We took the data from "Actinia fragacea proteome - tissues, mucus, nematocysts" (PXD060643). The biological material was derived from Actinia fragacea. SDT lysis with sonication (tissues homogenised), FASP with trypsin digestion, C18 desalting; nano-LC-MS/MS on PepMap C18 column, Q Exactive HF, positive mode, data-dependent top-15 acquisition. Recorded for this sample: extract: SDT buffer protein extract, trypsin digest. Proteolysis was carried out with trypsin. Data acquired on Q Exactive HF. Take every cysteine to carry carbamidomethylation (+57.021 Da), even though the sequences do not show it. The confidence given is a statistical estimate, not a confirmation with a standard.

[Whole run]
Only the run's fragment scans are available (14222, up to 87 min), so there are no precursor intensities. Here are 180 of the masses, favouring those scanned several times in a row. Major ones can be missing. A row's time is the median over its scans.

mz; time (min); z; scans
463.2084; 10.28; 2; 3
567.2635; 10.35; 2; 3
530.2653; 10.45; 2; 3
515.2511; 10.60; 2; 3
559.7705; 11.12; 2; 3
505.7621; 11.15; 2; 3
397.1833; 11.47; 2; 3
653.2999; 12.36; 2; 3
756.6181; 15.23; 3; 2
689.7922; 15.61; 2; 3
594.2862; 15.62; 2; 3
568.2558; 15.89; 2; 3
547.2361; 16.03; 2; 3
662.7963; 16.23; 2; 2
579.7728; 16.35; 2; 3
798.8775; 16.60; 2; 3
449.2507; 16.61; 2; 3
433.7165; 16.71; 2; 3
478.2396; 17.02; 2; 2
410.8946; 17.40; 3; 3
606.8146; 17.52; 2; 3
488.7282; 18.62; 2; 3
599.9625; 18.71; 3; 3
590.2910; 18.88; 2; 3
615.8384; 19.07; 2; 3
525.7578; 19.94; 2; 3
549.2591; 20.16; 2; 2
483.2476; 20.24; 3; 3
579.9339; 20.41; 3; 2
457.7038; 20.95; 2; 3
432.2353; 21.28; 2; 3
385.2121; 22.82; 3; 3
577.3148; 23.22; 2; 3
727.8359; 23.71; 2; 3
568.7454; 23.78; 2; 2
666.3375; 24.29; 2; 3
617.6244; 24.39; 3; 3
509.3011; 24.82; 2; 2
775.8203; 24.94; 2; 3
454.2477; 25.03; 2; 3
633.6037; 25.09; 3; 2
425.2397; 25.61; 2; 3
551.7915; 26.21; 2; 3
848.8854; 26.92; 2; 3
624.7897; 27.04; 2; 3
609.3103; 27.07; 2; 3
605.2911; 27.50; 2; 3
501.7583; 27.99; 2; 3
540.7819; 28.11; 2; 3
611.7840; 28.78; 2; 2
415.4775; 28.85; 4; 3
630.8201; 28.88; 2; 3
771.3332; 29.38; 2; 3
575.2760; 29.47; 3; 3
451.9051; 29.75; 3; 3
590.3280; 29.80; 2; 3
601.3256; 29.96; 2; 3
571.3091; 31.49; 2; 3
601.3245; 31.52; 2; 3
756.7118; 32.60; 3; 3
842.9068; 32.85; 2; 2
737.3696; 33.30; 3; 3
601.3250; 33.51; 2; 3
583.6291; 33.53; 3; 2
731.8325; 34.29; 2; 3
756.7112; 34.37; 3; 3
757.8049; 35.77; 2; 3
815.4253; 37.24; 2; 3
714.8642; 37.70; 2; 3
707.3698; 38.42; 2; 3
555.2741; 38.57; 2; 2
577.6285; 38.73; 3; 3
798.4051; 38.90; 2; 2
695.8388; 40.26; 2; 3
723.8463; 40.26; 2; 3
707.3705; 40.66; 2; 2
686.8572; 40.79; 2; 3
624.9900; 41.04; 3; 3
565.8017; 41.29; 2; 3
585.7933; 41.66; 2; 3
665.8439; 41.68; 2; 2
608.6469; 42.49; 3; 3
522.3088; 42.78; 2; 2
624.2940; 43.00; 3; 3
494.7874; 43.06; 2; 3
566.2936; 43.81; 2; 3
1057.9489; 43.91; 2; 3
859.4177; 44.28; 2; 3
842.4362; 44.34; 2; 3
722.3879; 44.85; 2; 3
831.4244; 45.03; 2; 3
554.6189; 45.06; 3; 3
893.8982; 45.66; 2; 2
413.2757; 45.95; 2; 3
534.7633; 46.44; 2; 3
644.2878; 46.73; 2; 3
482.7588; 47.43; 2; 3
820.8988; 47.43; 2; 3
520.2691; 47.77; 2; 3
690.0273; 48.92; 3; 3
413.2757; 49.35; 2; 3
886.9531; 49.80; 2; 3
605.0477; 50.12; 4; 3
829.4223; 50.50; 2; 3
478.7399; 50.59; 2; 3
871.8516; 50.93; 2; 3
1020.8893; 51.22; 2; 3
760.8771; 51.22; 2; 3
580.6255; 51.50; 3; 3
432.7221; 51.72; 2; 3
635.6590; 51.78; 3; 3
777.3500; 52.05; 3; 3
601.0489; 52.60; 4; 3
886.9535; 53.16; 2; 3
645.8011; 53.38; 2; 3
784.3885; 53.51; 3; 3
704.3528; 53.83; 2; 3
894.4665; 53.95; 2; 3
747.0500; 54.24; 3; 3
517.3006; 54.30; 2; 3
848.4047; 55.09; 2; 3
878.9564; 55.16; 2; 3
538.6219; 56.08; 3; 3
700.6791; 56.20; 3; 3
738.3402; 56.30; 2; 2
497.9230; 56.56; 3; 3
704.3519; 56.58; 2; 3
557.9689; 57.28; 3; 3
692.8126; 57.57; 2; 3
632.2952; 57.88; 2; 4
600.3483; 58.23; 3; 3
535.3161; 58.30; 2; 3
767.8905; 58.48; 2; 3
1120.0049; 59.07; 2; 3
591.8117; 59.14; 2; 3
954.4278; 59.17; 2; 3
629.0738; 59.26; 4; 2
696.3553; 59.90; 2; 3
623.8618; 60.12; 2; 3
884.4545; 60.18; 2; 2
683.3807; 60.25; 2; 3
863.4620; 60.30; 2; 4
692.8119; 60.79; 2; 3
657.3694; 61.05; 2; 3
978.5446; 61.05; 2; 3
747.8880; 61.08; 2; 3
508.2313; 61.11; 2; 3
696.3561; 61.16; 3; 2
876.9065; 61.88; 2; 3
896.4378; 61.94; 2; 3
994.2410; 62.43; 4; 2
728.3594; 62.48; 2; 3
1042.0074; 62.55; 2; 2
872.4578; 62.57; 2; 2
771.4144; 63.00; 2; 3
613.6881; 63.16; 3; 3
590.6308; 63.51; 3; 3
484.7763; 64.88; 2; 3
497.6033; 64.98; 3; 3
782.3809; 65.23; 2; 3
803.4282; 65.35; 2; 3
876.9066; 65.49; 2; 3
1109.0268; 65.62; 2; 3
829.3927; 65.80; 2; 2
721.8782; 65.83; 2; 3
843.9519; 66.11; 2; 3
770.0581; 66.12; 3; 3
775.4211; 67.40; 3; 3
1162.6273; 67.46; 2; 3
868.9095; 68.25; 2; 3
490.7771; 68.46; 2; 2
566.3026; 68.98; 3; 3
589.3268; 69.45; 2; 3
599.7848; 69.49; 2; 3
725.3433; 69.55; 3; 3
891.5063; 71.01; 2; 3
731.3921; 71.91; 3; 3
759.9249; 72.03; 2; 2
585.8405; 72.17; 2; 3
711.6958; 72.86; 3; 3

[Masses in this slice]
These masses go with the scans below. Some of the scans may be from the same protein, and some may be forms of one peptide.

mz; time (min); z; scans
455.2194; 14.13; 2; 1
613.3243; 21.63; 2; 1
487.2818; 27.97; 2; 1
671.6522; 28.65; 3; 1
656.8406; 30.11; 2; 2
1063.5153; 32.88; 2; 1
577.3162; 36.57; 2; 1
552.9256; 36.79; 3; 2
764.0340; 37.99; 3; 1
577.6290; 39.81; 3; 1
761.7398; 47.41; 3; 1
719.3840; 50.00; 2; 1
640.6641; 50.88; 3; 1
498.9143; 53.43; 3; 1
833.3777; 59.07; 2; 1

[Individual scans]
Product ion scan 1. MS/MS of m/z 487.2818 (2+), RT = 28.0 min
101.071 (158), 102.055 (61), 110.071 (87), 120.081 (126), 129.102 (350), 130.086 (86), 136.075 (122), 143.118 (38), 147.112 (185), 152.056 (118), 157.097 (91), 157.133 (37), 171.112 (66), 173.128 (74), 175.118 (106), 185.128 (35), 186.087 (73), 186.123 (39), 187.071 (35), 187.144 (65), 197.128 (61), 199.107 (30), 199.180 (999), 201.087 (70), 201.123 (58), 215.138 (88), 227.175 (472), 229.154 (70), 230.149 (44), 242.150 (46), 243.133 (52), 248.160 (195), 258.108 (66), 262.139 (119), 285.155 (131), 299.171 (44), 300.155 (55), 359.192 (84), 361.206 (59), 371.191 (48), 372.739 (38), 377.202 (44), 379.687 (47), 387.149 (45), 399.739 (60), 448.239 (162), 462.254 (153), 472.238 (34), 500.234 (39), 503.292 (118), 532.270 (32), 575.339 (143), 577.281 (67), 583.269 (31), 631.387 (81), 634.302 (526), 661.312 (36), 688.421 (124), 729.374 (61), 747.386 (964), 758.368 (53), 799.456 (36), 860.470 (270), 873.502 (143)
Matched peaks:
mz,ion
147.112,y1
248.160,y2
377.202,y3
448.239,y4
577.281,y5
634.302,y6
747.386,y7
860.470,y8
227.175,b2
129.102,y1-18
130.086,y1-17
230.149,y2-18
359.192,y3-18
729.374,y7-18
199.180,a2
143.118,internal LG-28
171.112,internal LG
187.071,internal GE
201.087,internal EA
258.108,internal GEA
300.155,internal LGE
371.191,internal LGEA
387.149,internal GEAE
102.055,imm E
Peptide: ILLGEAETK
Posterior probability: 99%
Source protein: Reticulocalbin-3 (LOC116294186, A0A6P8HML1, Actinia tenebrosa)

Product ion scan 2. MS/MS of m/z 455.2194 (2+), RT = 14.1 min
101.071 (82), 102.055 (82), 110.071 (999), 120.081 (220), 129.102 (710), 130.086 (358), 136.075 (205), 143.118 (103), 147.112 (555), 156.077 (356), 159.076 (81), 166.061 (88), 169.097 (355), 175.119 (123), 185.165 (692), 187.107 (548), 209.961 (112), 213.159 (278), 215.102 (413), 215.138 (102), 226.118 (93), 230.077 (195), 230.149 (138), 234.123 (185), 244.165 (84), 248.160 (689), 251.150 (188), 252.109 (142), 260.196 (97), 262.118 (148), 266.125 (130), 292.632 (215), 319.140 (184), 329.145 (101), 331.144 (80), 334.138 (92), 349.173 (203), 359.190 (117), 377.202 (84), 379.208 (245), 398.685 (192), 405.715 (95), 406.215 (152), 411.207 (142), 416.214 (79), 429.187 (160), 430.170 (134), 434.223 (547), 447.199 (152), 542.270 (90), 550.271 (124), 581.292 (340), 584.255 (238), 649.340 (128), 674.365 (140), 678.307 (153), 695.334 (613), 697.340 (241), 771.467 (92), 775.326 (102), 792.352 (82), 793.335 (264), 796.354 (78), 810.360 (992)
Matched peaks:
mz,ion
147.112,y1
248.160,y2
377.202,y3
434.223,y4
581.292,y5
695.334,y6
810.360,y7
215.102,b2
329.145,b3
129.102,y1-18
130.086,y1-17
230.149,y2-18
359.190,y3-18
416.214,y4-18
678.307,y6-17
792.352,y7-18
793.335,y7-17
187.107,a2
230.077,internal DN
234.123,internal NF-28
262.118,internal NF
319.140,internal NFG
334.138,internal FGE
102.055,imm E
120.081,imm F
Peptide: VDNFGETK
Posterior probability: 99%
Source protein: Failed axon connections homolog (LOC116292858, A0A6P8HM51, Actinia tenebrosa)

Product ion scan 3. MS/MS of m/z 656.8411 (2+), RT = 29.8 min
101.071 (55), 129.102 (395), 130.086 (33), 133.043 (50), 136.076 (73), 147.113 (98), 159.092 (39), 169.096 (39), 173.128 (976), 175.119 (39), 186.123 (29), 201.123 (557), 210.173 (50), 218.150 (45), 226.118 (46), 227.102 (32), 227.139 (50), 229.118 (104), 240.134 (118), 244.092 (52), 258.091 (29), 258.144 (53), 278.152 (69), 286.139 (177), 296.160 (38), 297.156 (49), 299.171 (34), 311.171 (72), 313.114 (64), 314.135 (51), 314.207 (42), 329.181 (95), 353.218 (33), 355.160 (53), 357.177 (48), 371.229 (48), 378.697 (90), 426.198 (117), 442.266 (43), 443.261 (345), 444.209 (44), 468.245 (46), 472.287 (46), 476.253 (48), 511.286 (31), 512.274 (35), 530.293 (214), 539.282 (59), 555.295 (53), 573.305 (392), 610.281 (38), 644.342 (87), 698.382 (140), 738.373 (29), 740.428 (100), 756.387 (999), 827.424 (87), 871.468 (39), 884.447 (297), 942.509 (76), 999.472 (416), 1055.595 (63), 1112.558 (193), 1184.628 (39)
Matched peaks:
mz,ion
147.113,y1
218.150,y2
443.261,y4
530.293,y5
756.387,y7
378.697,y7^2+
827.424,y8
884.447,y9
999.472,y10
1112.558,y11
201.123,b2
314.207,b3
129.102,y1-18
130.086,y1-17
329.181,y3-17
738.373,y7-18
468.245,b5-18
539.282,b6-18
173.128,a2
169.096,internal AP
226.118,internal PQ
227.102,internal PE
229.118,internal ID
244.092,internal DGA
286.139,internal IDG
297.156,internal PQA
314.135,internal PES
355.160,internal GAPE
357.177,internal IDGA
610.281,internal PESPQA
101.071,imm Q
Peptide: SIIDGAPESPQAK
Posterior probability: 99%
Source protein: Failed axon connections homolog (LOC116292858, A0A6P8HM51, Actinia tenebrosa)

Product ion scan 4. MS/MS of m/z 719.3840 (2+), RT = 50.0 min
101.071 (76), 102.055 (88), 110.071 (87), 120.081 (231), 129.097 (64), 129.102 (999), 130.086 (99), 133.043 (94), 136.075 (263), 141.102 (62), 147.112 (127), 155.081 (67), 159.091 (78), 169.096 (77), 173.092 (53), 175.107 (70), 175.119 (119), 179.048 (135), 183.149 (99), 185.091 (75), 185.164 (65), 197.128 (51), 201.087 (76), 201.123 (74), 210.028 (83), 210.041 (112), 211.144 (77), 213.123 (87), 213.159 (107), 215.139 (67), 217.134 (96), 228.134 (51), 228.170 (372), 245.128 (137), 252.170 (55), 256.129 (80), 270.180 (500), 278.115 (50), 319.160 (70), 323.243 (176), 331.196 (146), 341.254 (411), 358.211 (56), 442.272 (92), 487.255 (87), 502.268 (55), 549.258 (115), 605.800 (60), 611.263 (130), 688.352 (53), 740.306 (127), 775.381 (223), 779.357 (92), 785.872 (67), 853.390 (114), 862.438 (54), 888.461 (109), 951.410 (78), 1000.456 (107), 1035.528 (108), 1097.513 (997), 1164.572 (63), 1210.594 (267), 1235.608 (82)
Matched peaks:
mz,ion
147.112,y1
319.160,y3
611.263,y5
740.306,y6
853.390,y7
1000.456,y8
1097.513,y9
549.258,y9^2+
1210.594,y10
605.800,y10^2+
228.170,b2
341.254,b3
129.102,y1-18
130.086,y1-17
211.144,b2-17
323.243,b3-18
217.134,internal PF-28
245.128,internal PF
358.211,internal LPF
487.255,internal PFIE
779.357,internal PFIEYE
102.055,imm E
120.081,imm F
136.075,imm Y
Peptide: VKLPFIEYEGDK
Posterior probability: 99%
Source protein: Failed axon connections homolog (LOC116292858, A0A6P8HM51, Actinia tenebrosa)
Probably mixed in: TTAEFLSWQQAR (2+), giving y1 175.119, y4 502.268, y5 688.352, y6 775.381, y7 888.461, y8 1035.528, y9 1164.572, y10 1235.608

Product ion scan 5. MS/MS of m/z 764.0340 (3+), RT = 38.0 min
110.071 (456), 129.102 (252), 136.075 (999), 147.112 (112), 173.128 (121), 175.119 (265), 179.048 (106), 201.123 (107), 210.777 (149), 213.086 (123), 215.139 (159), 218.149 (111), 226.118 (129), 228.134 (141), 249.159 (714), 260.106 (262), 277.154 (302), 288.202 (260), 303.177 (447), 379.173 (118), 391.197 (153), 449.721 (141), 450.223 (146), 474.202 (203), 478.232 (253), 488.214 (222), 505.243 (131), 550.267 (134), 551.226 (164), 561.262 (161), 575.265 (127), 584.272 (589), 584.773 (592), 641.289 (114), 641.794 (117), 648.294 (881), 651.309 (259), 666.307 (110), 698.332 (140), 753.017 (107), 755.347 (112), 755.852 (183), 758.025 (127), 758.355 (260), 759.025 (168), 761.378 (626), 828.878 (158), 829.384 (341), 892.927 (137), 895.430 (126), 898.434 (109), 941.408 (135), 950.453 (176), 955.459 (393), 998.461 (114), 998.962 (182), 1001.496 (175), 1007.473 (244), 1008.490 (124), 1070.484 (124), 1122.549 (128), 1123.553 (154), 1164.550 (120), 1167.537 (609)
Matched peaks:
mz,ion
175.119,y1
303.177,y2
561.262,y4
648.294,y5
761.378,y6
898.434,y7
449.721,y7^2+
955.459,y8
478.232,y8^2+
1070.484,y9
1167.537,y10
584.272,y10^2+
641.289,y11^2+
755.347,y13^2+
828.878,y14^2+
892.927,y15^2+
277.154,b2
391.197,b3
505.243,b4
895.430,b7
1122.549,b9
575.265,y10-18^2+
998.461,y17-17^2+
488.214,b4-17
755.852,b13-18^2+
249.159,a2
758.025,precursor-17^3+
173.128,internal LS-28
201.123,internal LS
213.086,internal PD
228.134,internal LN
110.071,imm H
136.075,imm Y
450.223,y7^2+ iso1
584.773,y10^2+ iso1
641.794,y11^2+ iso1
758.355,precursor-17^3+ iso1
829.384,y14^2+ iso1
998.962,y17-17^2+ iso1
1123.553,b9 iso1
Peptide: YLNNKFDLNPDGHLSEEQR via the M+1 peak
Posterior probability: 90%
Source protein: Failed axon connections homolog (LOC116292858, A0A6P8HM51, Actinia tenebrosa)

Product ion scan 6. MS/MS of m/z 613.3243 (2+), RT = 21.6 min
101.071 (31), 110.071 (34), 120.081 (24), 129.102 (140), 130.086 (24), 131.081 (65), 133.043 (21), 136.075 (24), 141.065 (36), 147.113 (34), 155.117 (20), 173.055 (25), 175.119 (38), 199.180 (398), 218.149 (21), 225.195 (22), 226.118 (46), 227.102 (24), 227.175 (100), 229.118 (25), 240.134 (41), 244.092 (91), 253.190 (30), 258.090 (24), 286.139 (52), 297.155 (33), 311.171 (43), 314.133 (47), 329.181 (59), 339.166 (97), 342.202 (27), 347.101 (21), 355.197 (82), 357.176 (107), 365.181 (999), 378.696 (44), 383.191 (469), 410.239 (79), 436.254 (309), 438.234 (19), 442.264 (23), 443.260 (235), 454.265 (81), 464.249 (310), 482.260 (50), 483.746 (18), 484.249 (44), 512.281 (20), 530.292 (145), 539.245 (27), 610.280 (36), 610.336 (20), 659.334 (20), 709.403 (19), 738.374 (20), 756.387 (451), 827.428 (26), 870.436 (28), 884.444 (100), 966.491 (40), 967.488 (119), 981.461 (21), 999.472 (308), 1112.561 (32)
Against scan 3, the neutral mass is about 87.03 Da lighter. The peaks in common include scan 3's y4, y5, y7, y7^2+, y8, y9, y10 and y11. Moved by the same mass: scan 3's b3 to 227.175 (b2 here).
Matched peaks:
mz,ion
147.113,y1
218.149,y2
443.260,y4
530.292,y5
659.334,y6
756.387,y7
378.696,y7^2+
827.428,y8
884.444,y9
999.472,y10
1112.561,y11
227.175,b2
342.202,b3
129.102,y1-18
130.086,y1-17
329.181,y3-17
512.281,y5-18
738.374,y7-18
981.461,y10-18
199.180,a2
226.118,internal GAP
244.092,internal DGA
286.139,internal IDG
297.155,internal PQA
314.133,internal PES
357.176,internal IDGA
539.245,internal PESPQ
610.280,internal PESPQA
101.071,imm Q
Peptide: IIDGAPESPQAK
Posterior probability: 99%
Source protein: Failed axon connections homolog (LOC116292858, A0A6P8HM51, Actinia tenebrosa)

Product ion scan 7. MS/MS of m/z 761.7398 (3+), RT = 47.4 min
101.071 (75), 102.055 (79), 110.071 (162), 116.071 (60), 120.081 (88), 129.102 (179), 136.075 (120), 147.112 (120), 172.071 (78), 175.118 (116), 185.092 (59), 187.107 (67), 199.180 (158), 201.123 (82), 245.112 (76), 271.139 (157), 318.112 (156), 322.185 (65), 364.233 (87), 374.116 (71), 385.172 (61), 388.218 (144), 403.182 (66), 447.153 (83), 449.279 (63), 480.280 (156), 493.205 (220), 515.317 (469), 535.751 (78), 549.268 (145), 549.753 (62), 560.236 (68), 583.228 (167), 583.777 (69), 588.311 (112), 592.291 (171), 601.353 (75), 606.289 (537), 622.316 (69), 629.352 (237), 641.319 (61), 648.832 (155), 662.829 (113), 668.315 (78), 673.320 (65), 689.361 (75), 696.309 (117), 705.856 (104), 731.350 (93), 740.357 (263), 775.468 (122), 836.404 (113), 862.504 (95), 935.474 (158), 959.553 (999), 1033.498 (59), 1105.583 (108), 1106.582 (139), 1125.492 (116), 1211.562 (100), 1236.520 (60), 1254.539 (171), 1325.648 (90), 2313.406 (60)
Matched peaks:
mz,ion
147.112,y1
515.317,y5
775.468,y7
862.504,y8
959.553,y9
480.280,y9^2+
364.233,b3
629.352,b5
549.268,b9^2+
1211.562,b10
606.289,b10^2+
662.829,b11^2+
129.102,y1-18
201.123,y4-17^2+
199.180,a2
601.353,a5
185.092,internal PS
403.182,internal HQH
583.228,internal PPCNN
696.309,internal PPCNNI
101.071,imm Q
110.071,imm H
120.081,imm F
Peptide: ILHQHPPCNNIPSFLPASLK
Posterior probability: 90%
Source protein: Failed axon connections homolog (LOC116292858, A0A6P8HM51, Actinia tenebrosa)

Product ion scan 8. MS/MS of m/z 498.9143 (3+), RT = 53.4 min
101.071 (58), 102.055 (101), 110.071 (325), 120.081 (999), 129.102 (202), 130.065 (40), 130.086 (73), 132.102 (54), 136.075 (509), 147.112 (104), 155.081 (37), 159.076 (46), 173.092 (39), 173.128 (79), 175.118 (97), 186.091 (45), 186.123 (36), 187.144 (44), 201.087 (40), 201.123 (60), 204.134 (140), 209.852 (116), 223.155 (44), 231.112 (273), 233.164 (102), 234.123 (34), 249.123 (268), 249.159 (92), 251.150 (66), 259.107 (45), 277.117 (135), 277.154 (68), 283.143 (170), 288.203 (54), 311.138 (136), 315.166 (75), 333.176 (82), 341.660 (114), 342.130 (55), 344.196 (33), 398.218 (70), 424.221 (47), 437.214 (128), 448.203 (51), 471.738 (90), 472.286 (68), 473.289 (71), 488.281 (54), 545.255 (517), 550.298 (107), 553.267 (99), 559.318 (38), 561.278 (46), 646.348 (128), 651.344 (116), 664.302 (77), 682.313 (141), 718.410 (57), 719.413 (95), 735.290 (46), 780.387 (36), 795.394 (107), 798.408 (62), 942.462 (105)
Matched peaks:
mz,ion
147.112,y1
204.134,y2
333.176,y3
448.203,y4
545.255,y5
682.313,y6
341.660,y6^2+
795.394,y7
942.462,y8
471.738,y8^2+
277.117,b2
553.267,b4
129.102,y1-18
130.086,y1-17
186.123,y2-18
315.166,y3-18
664.302,y6-18
259.107,b2-18
102.055,a1
249.123,a2
223.155,internal LH-28
249.159,internal IY-28
251.150,internal LH
277.154,internal IY
283.143,internal YF-28
311.138,internal YF
342.130,internal PDE
398.218,internal FLH
424.221,internal FIY
561.278,internal YFLH
110.071,imm H
120.081,imm F
136.075,imm Y
Peptide: EFIYFLHPDEGK
Posterior probability: 99%
Source protein: Reticulocalbin-3 (LOC116294186, A0A6P8HML1, Actinia tenebrosa)
Probably mixed in: EAFTLFDR (2+), giving y1 175.118, b2 201.087, y3 437.214, y4 550.298, y5 651.344, y6 798.408

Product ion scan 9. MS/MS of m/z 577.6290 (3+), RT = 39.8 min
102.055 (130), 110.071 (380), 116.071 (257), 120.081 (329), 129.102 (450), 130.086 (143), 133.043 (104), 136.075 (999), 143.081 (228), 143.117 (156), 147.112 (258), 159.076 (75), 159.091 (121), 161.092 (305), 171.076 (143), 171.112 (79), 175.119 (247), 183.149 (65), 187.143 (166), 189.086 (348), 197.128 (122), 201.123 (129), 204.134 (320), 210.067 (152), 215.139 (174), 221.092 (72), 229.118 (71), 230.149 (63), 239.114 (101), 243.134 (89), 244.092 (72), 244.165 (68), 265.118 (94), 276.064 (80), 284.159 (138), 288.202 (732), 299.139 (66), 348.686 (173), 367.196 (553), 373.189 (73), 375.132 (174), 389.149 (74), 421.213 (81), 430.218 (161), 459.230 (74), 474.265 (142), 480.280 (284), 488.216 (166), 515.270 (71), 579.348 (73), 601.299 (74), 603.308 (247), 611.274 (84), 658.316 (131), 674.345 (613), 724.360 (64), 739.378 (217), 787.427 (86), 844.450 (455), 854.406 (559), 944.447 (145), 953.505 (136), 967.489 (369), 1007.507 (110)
Matched peaks:
mz,ion
175.119,y1
288.202,y2
474.265,y4
603.308,y5
674.345,y6
787.427,y7
844.450,y8
1007.507,y9
239.114,b2
611.274,b5
724.360,b6
944.447,b8
102.055,imm E
110.071,imm H
136.075,imm Y
Peptide: HTKDEIYGIAEADLR
Posterior probability: 99%
Source protein: Failed axon connections homolog (LOC116292858, A0A6P8HM51, Actinia tenebrosa)

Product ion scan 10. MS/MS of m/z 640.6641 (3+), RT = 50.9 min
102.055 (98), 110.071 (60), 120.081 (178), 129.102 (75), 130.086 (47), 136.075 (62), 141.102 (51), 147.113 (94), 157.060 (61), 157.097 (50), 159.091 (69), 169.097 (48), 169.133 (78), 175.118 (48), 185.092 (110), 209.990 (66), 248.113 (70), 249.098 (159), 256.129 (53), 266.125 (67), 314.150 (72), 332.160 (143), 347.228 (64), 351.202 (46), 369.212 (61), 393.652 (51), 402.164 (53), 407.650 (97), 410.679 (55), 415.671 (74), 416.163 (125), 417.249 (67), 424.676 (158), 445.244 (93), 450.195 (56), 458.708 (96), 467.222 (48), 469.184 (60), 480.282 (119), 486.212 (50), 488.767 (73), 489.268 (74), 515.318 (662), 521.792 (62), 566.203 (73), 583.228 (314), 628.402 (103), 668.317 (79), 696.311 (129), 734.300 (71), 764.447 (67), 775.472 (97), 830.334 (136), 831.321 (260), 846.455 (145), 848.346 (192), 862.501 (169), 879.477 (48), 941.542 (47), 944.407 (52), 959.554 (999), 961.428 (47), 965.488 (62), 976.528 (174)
Against scan 7, this peptide measures about 363.23 Da lighter. The peaks in common include scan 7's y1, y5, y7, y8, y9 and y9^2+. Moved by the same mass, divided by the ion's charge: scan 7's b5 to 266.125 (b2 here), b10 to 848.346 (b7 here), b10^2+ to 424.676 (b7^2+ here).
Matched peaks:
mz,ion
147.113,y1
347.228,y3
515.318,y5
628.402,y6
775.472,y7
862.501,y8
959.554,y9
480.282,y9^2+
266.125,b2
734.300,b6
848.346,b7
424.676,b7^2+
961.428,b8
129.102,y1-18
130.086,y1-17
941.542,y9-18
248.113,b2-18
249.098,b2-17
830.334,b7-18
831.321,b7-17
415.671,b7-18^2+
416.163,b7-17^2+
944.407,b8-17
141.102,internal PA-28
157.097,internal PS-28
169.097,internal PA
185.092,internal PS
256.129,internal PAS
314.150,internal PSF-18
332.160,internal PSF
369.212,internal LPAS
445.244,internal IPSF
469.184,internal PPCN
583.228,internal PPCNN
696.311,internal PPCNNI
110.071,imm H
120.081,imm F
Peptide: QHPPCNNIPSFLPASLK
Posterior probability: 99%
Source protein: Failed axon connections homolog (LOC116292858, A0A6P8HM51, Actinia tenebrosa)

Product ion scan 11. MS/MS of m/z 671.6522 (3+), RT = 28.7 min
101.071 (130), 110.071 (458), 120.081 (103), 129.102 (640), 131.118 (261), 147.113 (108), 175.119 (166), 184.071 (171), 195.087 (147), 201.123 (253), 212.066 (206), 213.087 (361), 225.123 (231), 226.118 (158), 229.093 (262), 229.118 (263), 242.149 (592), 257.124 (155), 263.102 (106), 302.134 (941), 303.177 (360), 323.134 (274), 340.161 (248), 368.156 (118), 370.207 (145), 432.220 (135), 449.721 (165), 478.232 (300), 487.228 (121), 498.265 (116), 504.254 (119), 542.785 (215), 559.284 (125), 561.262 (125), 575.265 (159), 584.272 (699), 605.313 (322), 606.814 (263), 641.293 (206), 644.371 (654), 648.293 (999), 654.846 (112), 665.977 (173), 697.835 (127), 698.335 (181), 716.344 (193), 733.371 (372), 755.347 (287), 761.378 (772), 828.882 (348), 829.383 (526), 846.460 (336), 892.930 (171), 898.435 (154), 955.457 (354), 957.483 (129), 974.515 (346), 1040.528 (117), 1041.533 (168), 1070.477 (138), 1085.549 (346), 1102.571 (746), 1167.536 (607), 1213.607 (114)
Matched peaks:
mz,ion
175.119,y1
303.177,y2
432.220,y3
561.262,y4
648.293,y5
761.378,y6
898.435,y7
449.721,y7^2+
955.457,y8
478.232,y8^2+
1070.477,y9
1167.536,y10
584.272,y10^2+
641.293,y11^2+
697.835,y12^2+
755.347,y13^2+
828.882,y14^2+
892.930,y15^2+
229.093,b2
504.254,b4
575.265,y10-18^2+
212.066,b2-17
340.161,b3-17
487.228,b4-17
829.383,b7-17
665.977,precursor-17^3+
195.087,internal GH
201.123,internal LS
213.087,internal PD
229.118,internal DL
263.102,internal FD
101.071,imm Q
110.071,imm H
120.081,imm F
698.335,y12^2+ iso1
Peptide: NNKFDLNPDGHLSEEQR
Posterior probability: 99%
Source protein: Failed axon connections homolog (LOC116292858, A0A6P8HM51, Actinia tenebrosa)

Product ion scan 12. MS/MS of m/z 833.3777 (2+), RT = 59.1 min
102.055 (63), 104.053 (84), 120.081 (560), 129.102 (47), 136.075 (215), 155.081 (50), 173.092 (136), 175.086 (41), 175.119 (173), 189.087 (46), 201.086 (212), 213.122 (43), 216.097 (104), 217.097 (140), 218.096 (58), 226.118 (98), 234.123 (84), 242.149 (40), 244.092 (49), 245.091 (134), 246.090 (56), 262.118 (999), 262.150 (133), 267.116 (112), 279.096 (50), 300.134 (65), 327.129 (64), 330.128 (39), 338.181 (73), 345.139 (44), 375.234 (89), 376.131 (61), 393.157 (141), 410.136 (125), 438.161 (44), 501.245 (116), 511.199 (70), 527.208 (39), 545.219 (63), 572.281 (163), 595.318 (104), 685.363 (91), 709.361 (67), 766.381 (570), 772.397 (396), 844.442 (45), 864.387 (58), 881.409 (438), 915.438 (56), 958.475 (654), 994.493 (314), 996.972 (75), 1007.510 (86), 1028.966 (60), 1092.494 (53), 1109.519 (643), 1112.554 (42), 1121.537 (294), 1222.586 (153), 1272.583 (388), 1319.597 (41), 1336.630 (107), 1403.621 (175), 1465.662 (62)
Matched peaks:
mz,ion
175.119,y1
338.181,y2
501.245,y3
572.281,y4
685.363,y5
772.397,y6
958.475,y7
1121.537,y8
1222.586,y9
1336.630,y10
1465.662,y11
201.086,b2
330.128,b3
545.219,b5
1319.597,y10-17
527.208,b5-18
173.092,a2
327.129,internal ENT-18
345.139,internal ENT
102.055,imm E
136.075,imm Y
Peptide: AEENTYWSLAYYR
Posterior probability: 99%
Source protein: Failed axon connections homolog (LOC116292858, A0A6P8HM51, Actinia tenebrosa)

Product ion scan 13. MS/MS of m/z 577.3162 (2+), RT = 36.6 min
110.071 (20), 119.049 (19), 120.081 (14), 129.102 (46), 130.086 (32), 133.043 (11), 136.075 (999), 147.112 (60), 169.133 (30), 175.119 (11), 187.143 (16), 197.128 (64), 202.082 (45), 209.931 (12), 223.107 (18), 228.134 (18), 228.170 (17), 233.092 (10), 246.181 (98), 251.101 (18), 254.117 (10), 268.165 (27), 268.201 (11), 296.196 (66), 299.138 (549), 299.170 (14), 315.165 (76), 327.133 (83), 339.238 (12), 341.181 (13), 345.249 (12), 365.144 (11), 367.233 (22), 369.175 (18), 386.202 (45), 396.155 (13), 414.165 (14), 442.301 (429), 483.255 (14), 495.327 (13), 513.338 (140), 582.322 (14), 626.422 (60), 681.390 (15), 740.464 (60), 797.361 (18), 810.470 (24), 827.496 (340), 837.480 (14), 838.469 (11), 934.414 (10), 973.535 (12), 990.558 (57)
Matched peaks:
mz,ion
147.112,y1
246.181,y2
345.249,y3
442.301,y4
513.338,y5
626.422,y6
740.464,y7
827.496,y8
990.558,y9
327.133,b2
414.165,b3
129.102,y1-18
130.086,y1-17
228.170,y2-18
810.470,y8-17
973.535,y9-17
396.155,b3-18
299.138,a2
169.133,internal PV-28
197.128,internal PV
202.082,internal SN
223.107,internal YS-28
228.134,internal NL
233.092,internal YS-18
251.101,internal YS
268.165,internal APV
296.196,internal PVV
299.170,internal NLA
315.165,internal SNL
365.144,internal YSN
367.233,internal APVV
386.202,internal SNLA
136.075,imm Y
Peptide: YYSNLAPVVK
Posterior probability: 99%
Source protein: Failed axon connections homolog (LOC116292858, A0A6P8HM51, Actinia tenebrosa)

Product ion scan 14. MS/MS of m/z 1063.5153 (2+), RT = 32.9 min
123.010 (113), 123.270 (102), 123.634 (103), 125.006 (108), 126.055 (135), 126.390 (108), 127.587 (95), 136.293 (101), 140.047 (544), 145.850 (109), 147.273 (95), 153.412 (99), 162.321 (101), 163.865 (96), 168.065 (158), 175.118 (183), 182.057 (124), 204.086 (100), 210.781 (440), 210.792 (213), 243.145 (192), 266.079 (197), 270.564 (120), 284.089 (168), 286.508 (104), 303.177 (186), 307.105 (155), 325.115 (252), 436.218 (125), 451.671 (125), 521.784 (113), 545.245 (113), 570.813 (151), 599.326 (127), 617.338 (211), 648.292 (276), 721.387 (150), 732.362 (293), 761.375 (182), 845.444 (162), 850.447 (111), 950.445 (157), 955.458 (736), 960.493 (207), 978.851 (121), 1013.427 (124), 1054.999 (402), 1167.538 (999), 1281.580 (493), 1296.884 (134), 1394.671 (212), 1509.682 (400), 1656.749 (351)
Compared with scan 11, the neutral mass is about 113.08 Da heavier. The peaks in common include scan 11's y1, y2, y5, y6, y8 and y10. Shifted by that mass: scan 11's b4 to 617.338 (b5 here).
Matched peaks:
mz,ion
175.118,y1
303.177,y2
648.292,y5
761.375,y6
955.458,y8
1167.538,y10
1281.580,y11
1394.671,y12
1509.682,y13
1656.749,y14
617.338,b5
732.362,b6
845.444,b7
599.326,b5-18
1054.999,precursor-17^2+
243.145,internal NK
Peptide: LNNKFDLNPDGHLSEEQR
Posterior probability: 99%
Source protein: Failed axon connections homolog (LOC116292858, A0A6P8HM51, Actinia tenebrosa)

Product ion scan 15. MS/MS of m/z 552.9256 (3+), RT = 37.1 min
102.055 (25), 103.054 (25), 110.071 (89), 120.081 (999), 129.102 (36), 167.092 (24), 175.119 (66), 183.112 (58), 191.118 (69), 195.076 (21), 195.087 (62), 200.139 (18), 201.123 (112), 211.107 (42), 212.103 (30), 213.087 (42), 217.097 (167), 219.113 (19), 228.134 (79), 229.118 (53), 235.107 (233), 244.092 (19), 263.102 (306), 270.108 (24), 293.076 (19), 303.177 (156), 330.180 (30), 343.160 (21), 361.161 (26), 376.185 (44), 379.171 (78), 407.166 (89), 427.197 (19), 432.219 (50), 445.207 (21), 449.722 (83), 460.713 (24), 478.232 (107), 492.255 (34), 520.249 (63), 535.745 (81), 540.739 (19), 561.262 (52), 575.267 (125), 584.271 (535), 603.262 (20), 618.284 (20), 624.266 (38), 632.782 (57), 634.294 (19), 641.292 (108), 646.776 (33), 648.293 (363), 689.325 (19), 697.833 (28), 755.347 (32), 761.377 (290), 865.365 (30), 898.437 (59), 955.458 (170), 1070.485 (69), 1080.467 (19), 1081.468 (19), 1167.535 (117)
Relative to scan 11, the neutral mass is about 356.18 Da lighter. The peaks in common include scan 11's y8, y8^2+, y9, y10, y10^2+, y11^2+, y12^2+ and y13^2+.
Matched peaks:
mz,ion
175.119,y1
303.177,y2
432.219,y3
561.262,y4
648.293,y5
761.377,y6
898.437,y7
449.722,y7^2+
955.458,y8
478.232,y8^2+
1070.485,y9
535.745,y9^2+
1167.535,y10
584.271,y10^2+
641.292,y11^2+
697.833,y12^2+
755.347,y13^2+
263.102,b2
376.185,b3
575.267,y10-18^2+
632.782,y11-17^2+
689.325,y12-17^2+
235.107,a2
167.092,internal GH-28
183.112,internal LS-18
195.087,internal GH
200.139,internal LN-28
201.123,internal LS
212.103,internal NP
213.087,internal PD
228.134,internal LN
229.118,internal DL
270.108,internal PDG
343.160,internal DLN
407.166,internal PDGH
520.249,internal PDGHL
102.055,imm E
110.071,imm H
120.081,imm F
Peptide: FDLNPDGHLSEEQR
Posterior probability: 99%
Source protein: Failed axon connections homolog (LOC116292858, A0A6P8HM51, Actinia tenebrosa)

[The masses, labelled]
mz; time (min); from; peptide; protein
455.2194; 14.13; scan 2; VDNFGETK; Failed axon connections homolog (A0A6P8HM51)
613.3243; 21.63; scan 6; IIDGAPESPQAK; Failed axon connections homolog (A0A6P8HM51)
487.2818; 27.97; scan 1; ILLGEAETK; Reticulocalbin-3 (A0A6P8HML1)
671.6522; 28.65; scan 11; NNKFDLNPDGHLSEEQR; Failed axon connections homolog (A0A6P8HM51)
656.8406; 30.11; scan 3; SIIDGAPESPQAK; Failed axon connections homolog (A0A6P8HM51)
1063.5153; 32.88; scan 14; LNNKFDLNPDGHLSEEQR; Failed axon connections homolog (A0A6P8HM51)
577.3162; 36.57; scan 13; YYSNLAPVVK; Failed axon connections homolog (A0A6P8HM51)
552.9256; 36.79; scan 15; FDLNPDGHLSEEQR; Failed axon connections homolog (A0A6P8HM51)
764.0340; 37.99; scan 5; YLNNKFDLNPDGHLSEEQR via the M+1 peak; Failed axon connections homolog (A0A6P8HM51)
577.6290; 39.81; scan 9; HTKDEIYGIAEADLR; Failed axon connections homolog (A0A6P8HM51)
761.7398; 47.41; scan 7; ILHQHPPCNNIPSFLPASLK; Failed axon connections homolog (A0A6P8HM51)
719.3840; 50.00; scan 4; VKLPFIEYEGDK; Failed axon connections homolog (A0A6P8HM51)
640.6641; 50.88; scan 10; QHPPCNNIPSFLPASLK; Failed axon connections homolog (A0A6P8HM51)
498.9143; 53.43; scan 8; EFIYFLHPDEGK; Reticulocalbin-3 (A0A6P8HML1)
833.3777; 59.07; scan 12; AEENTYWSLAYYR; Failed axon connections homolog (A0A6P8HM51)

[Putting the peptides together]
- Scans 1 and 8: 2 peptides of Reticulocalbin-3 (LOC116294186, A0A6P8HML1, Actinia tenebrosa). These scans cover residues 39-47 and 159-170 of its 298 residues.
- Scans 2, 3, 4, 5, 6, 7, 9, 10, 11, 12, 13, 14 and 15: 13 peptides of Failed axon connections homolog (LOC116292858, A0A6P8HM51, Actinia tenebrosa). These scans cover residues 67-86, 111-122, 132-150, 160-172, 174-181, 183-192, 215-229 and 259-271 of its 402 residues.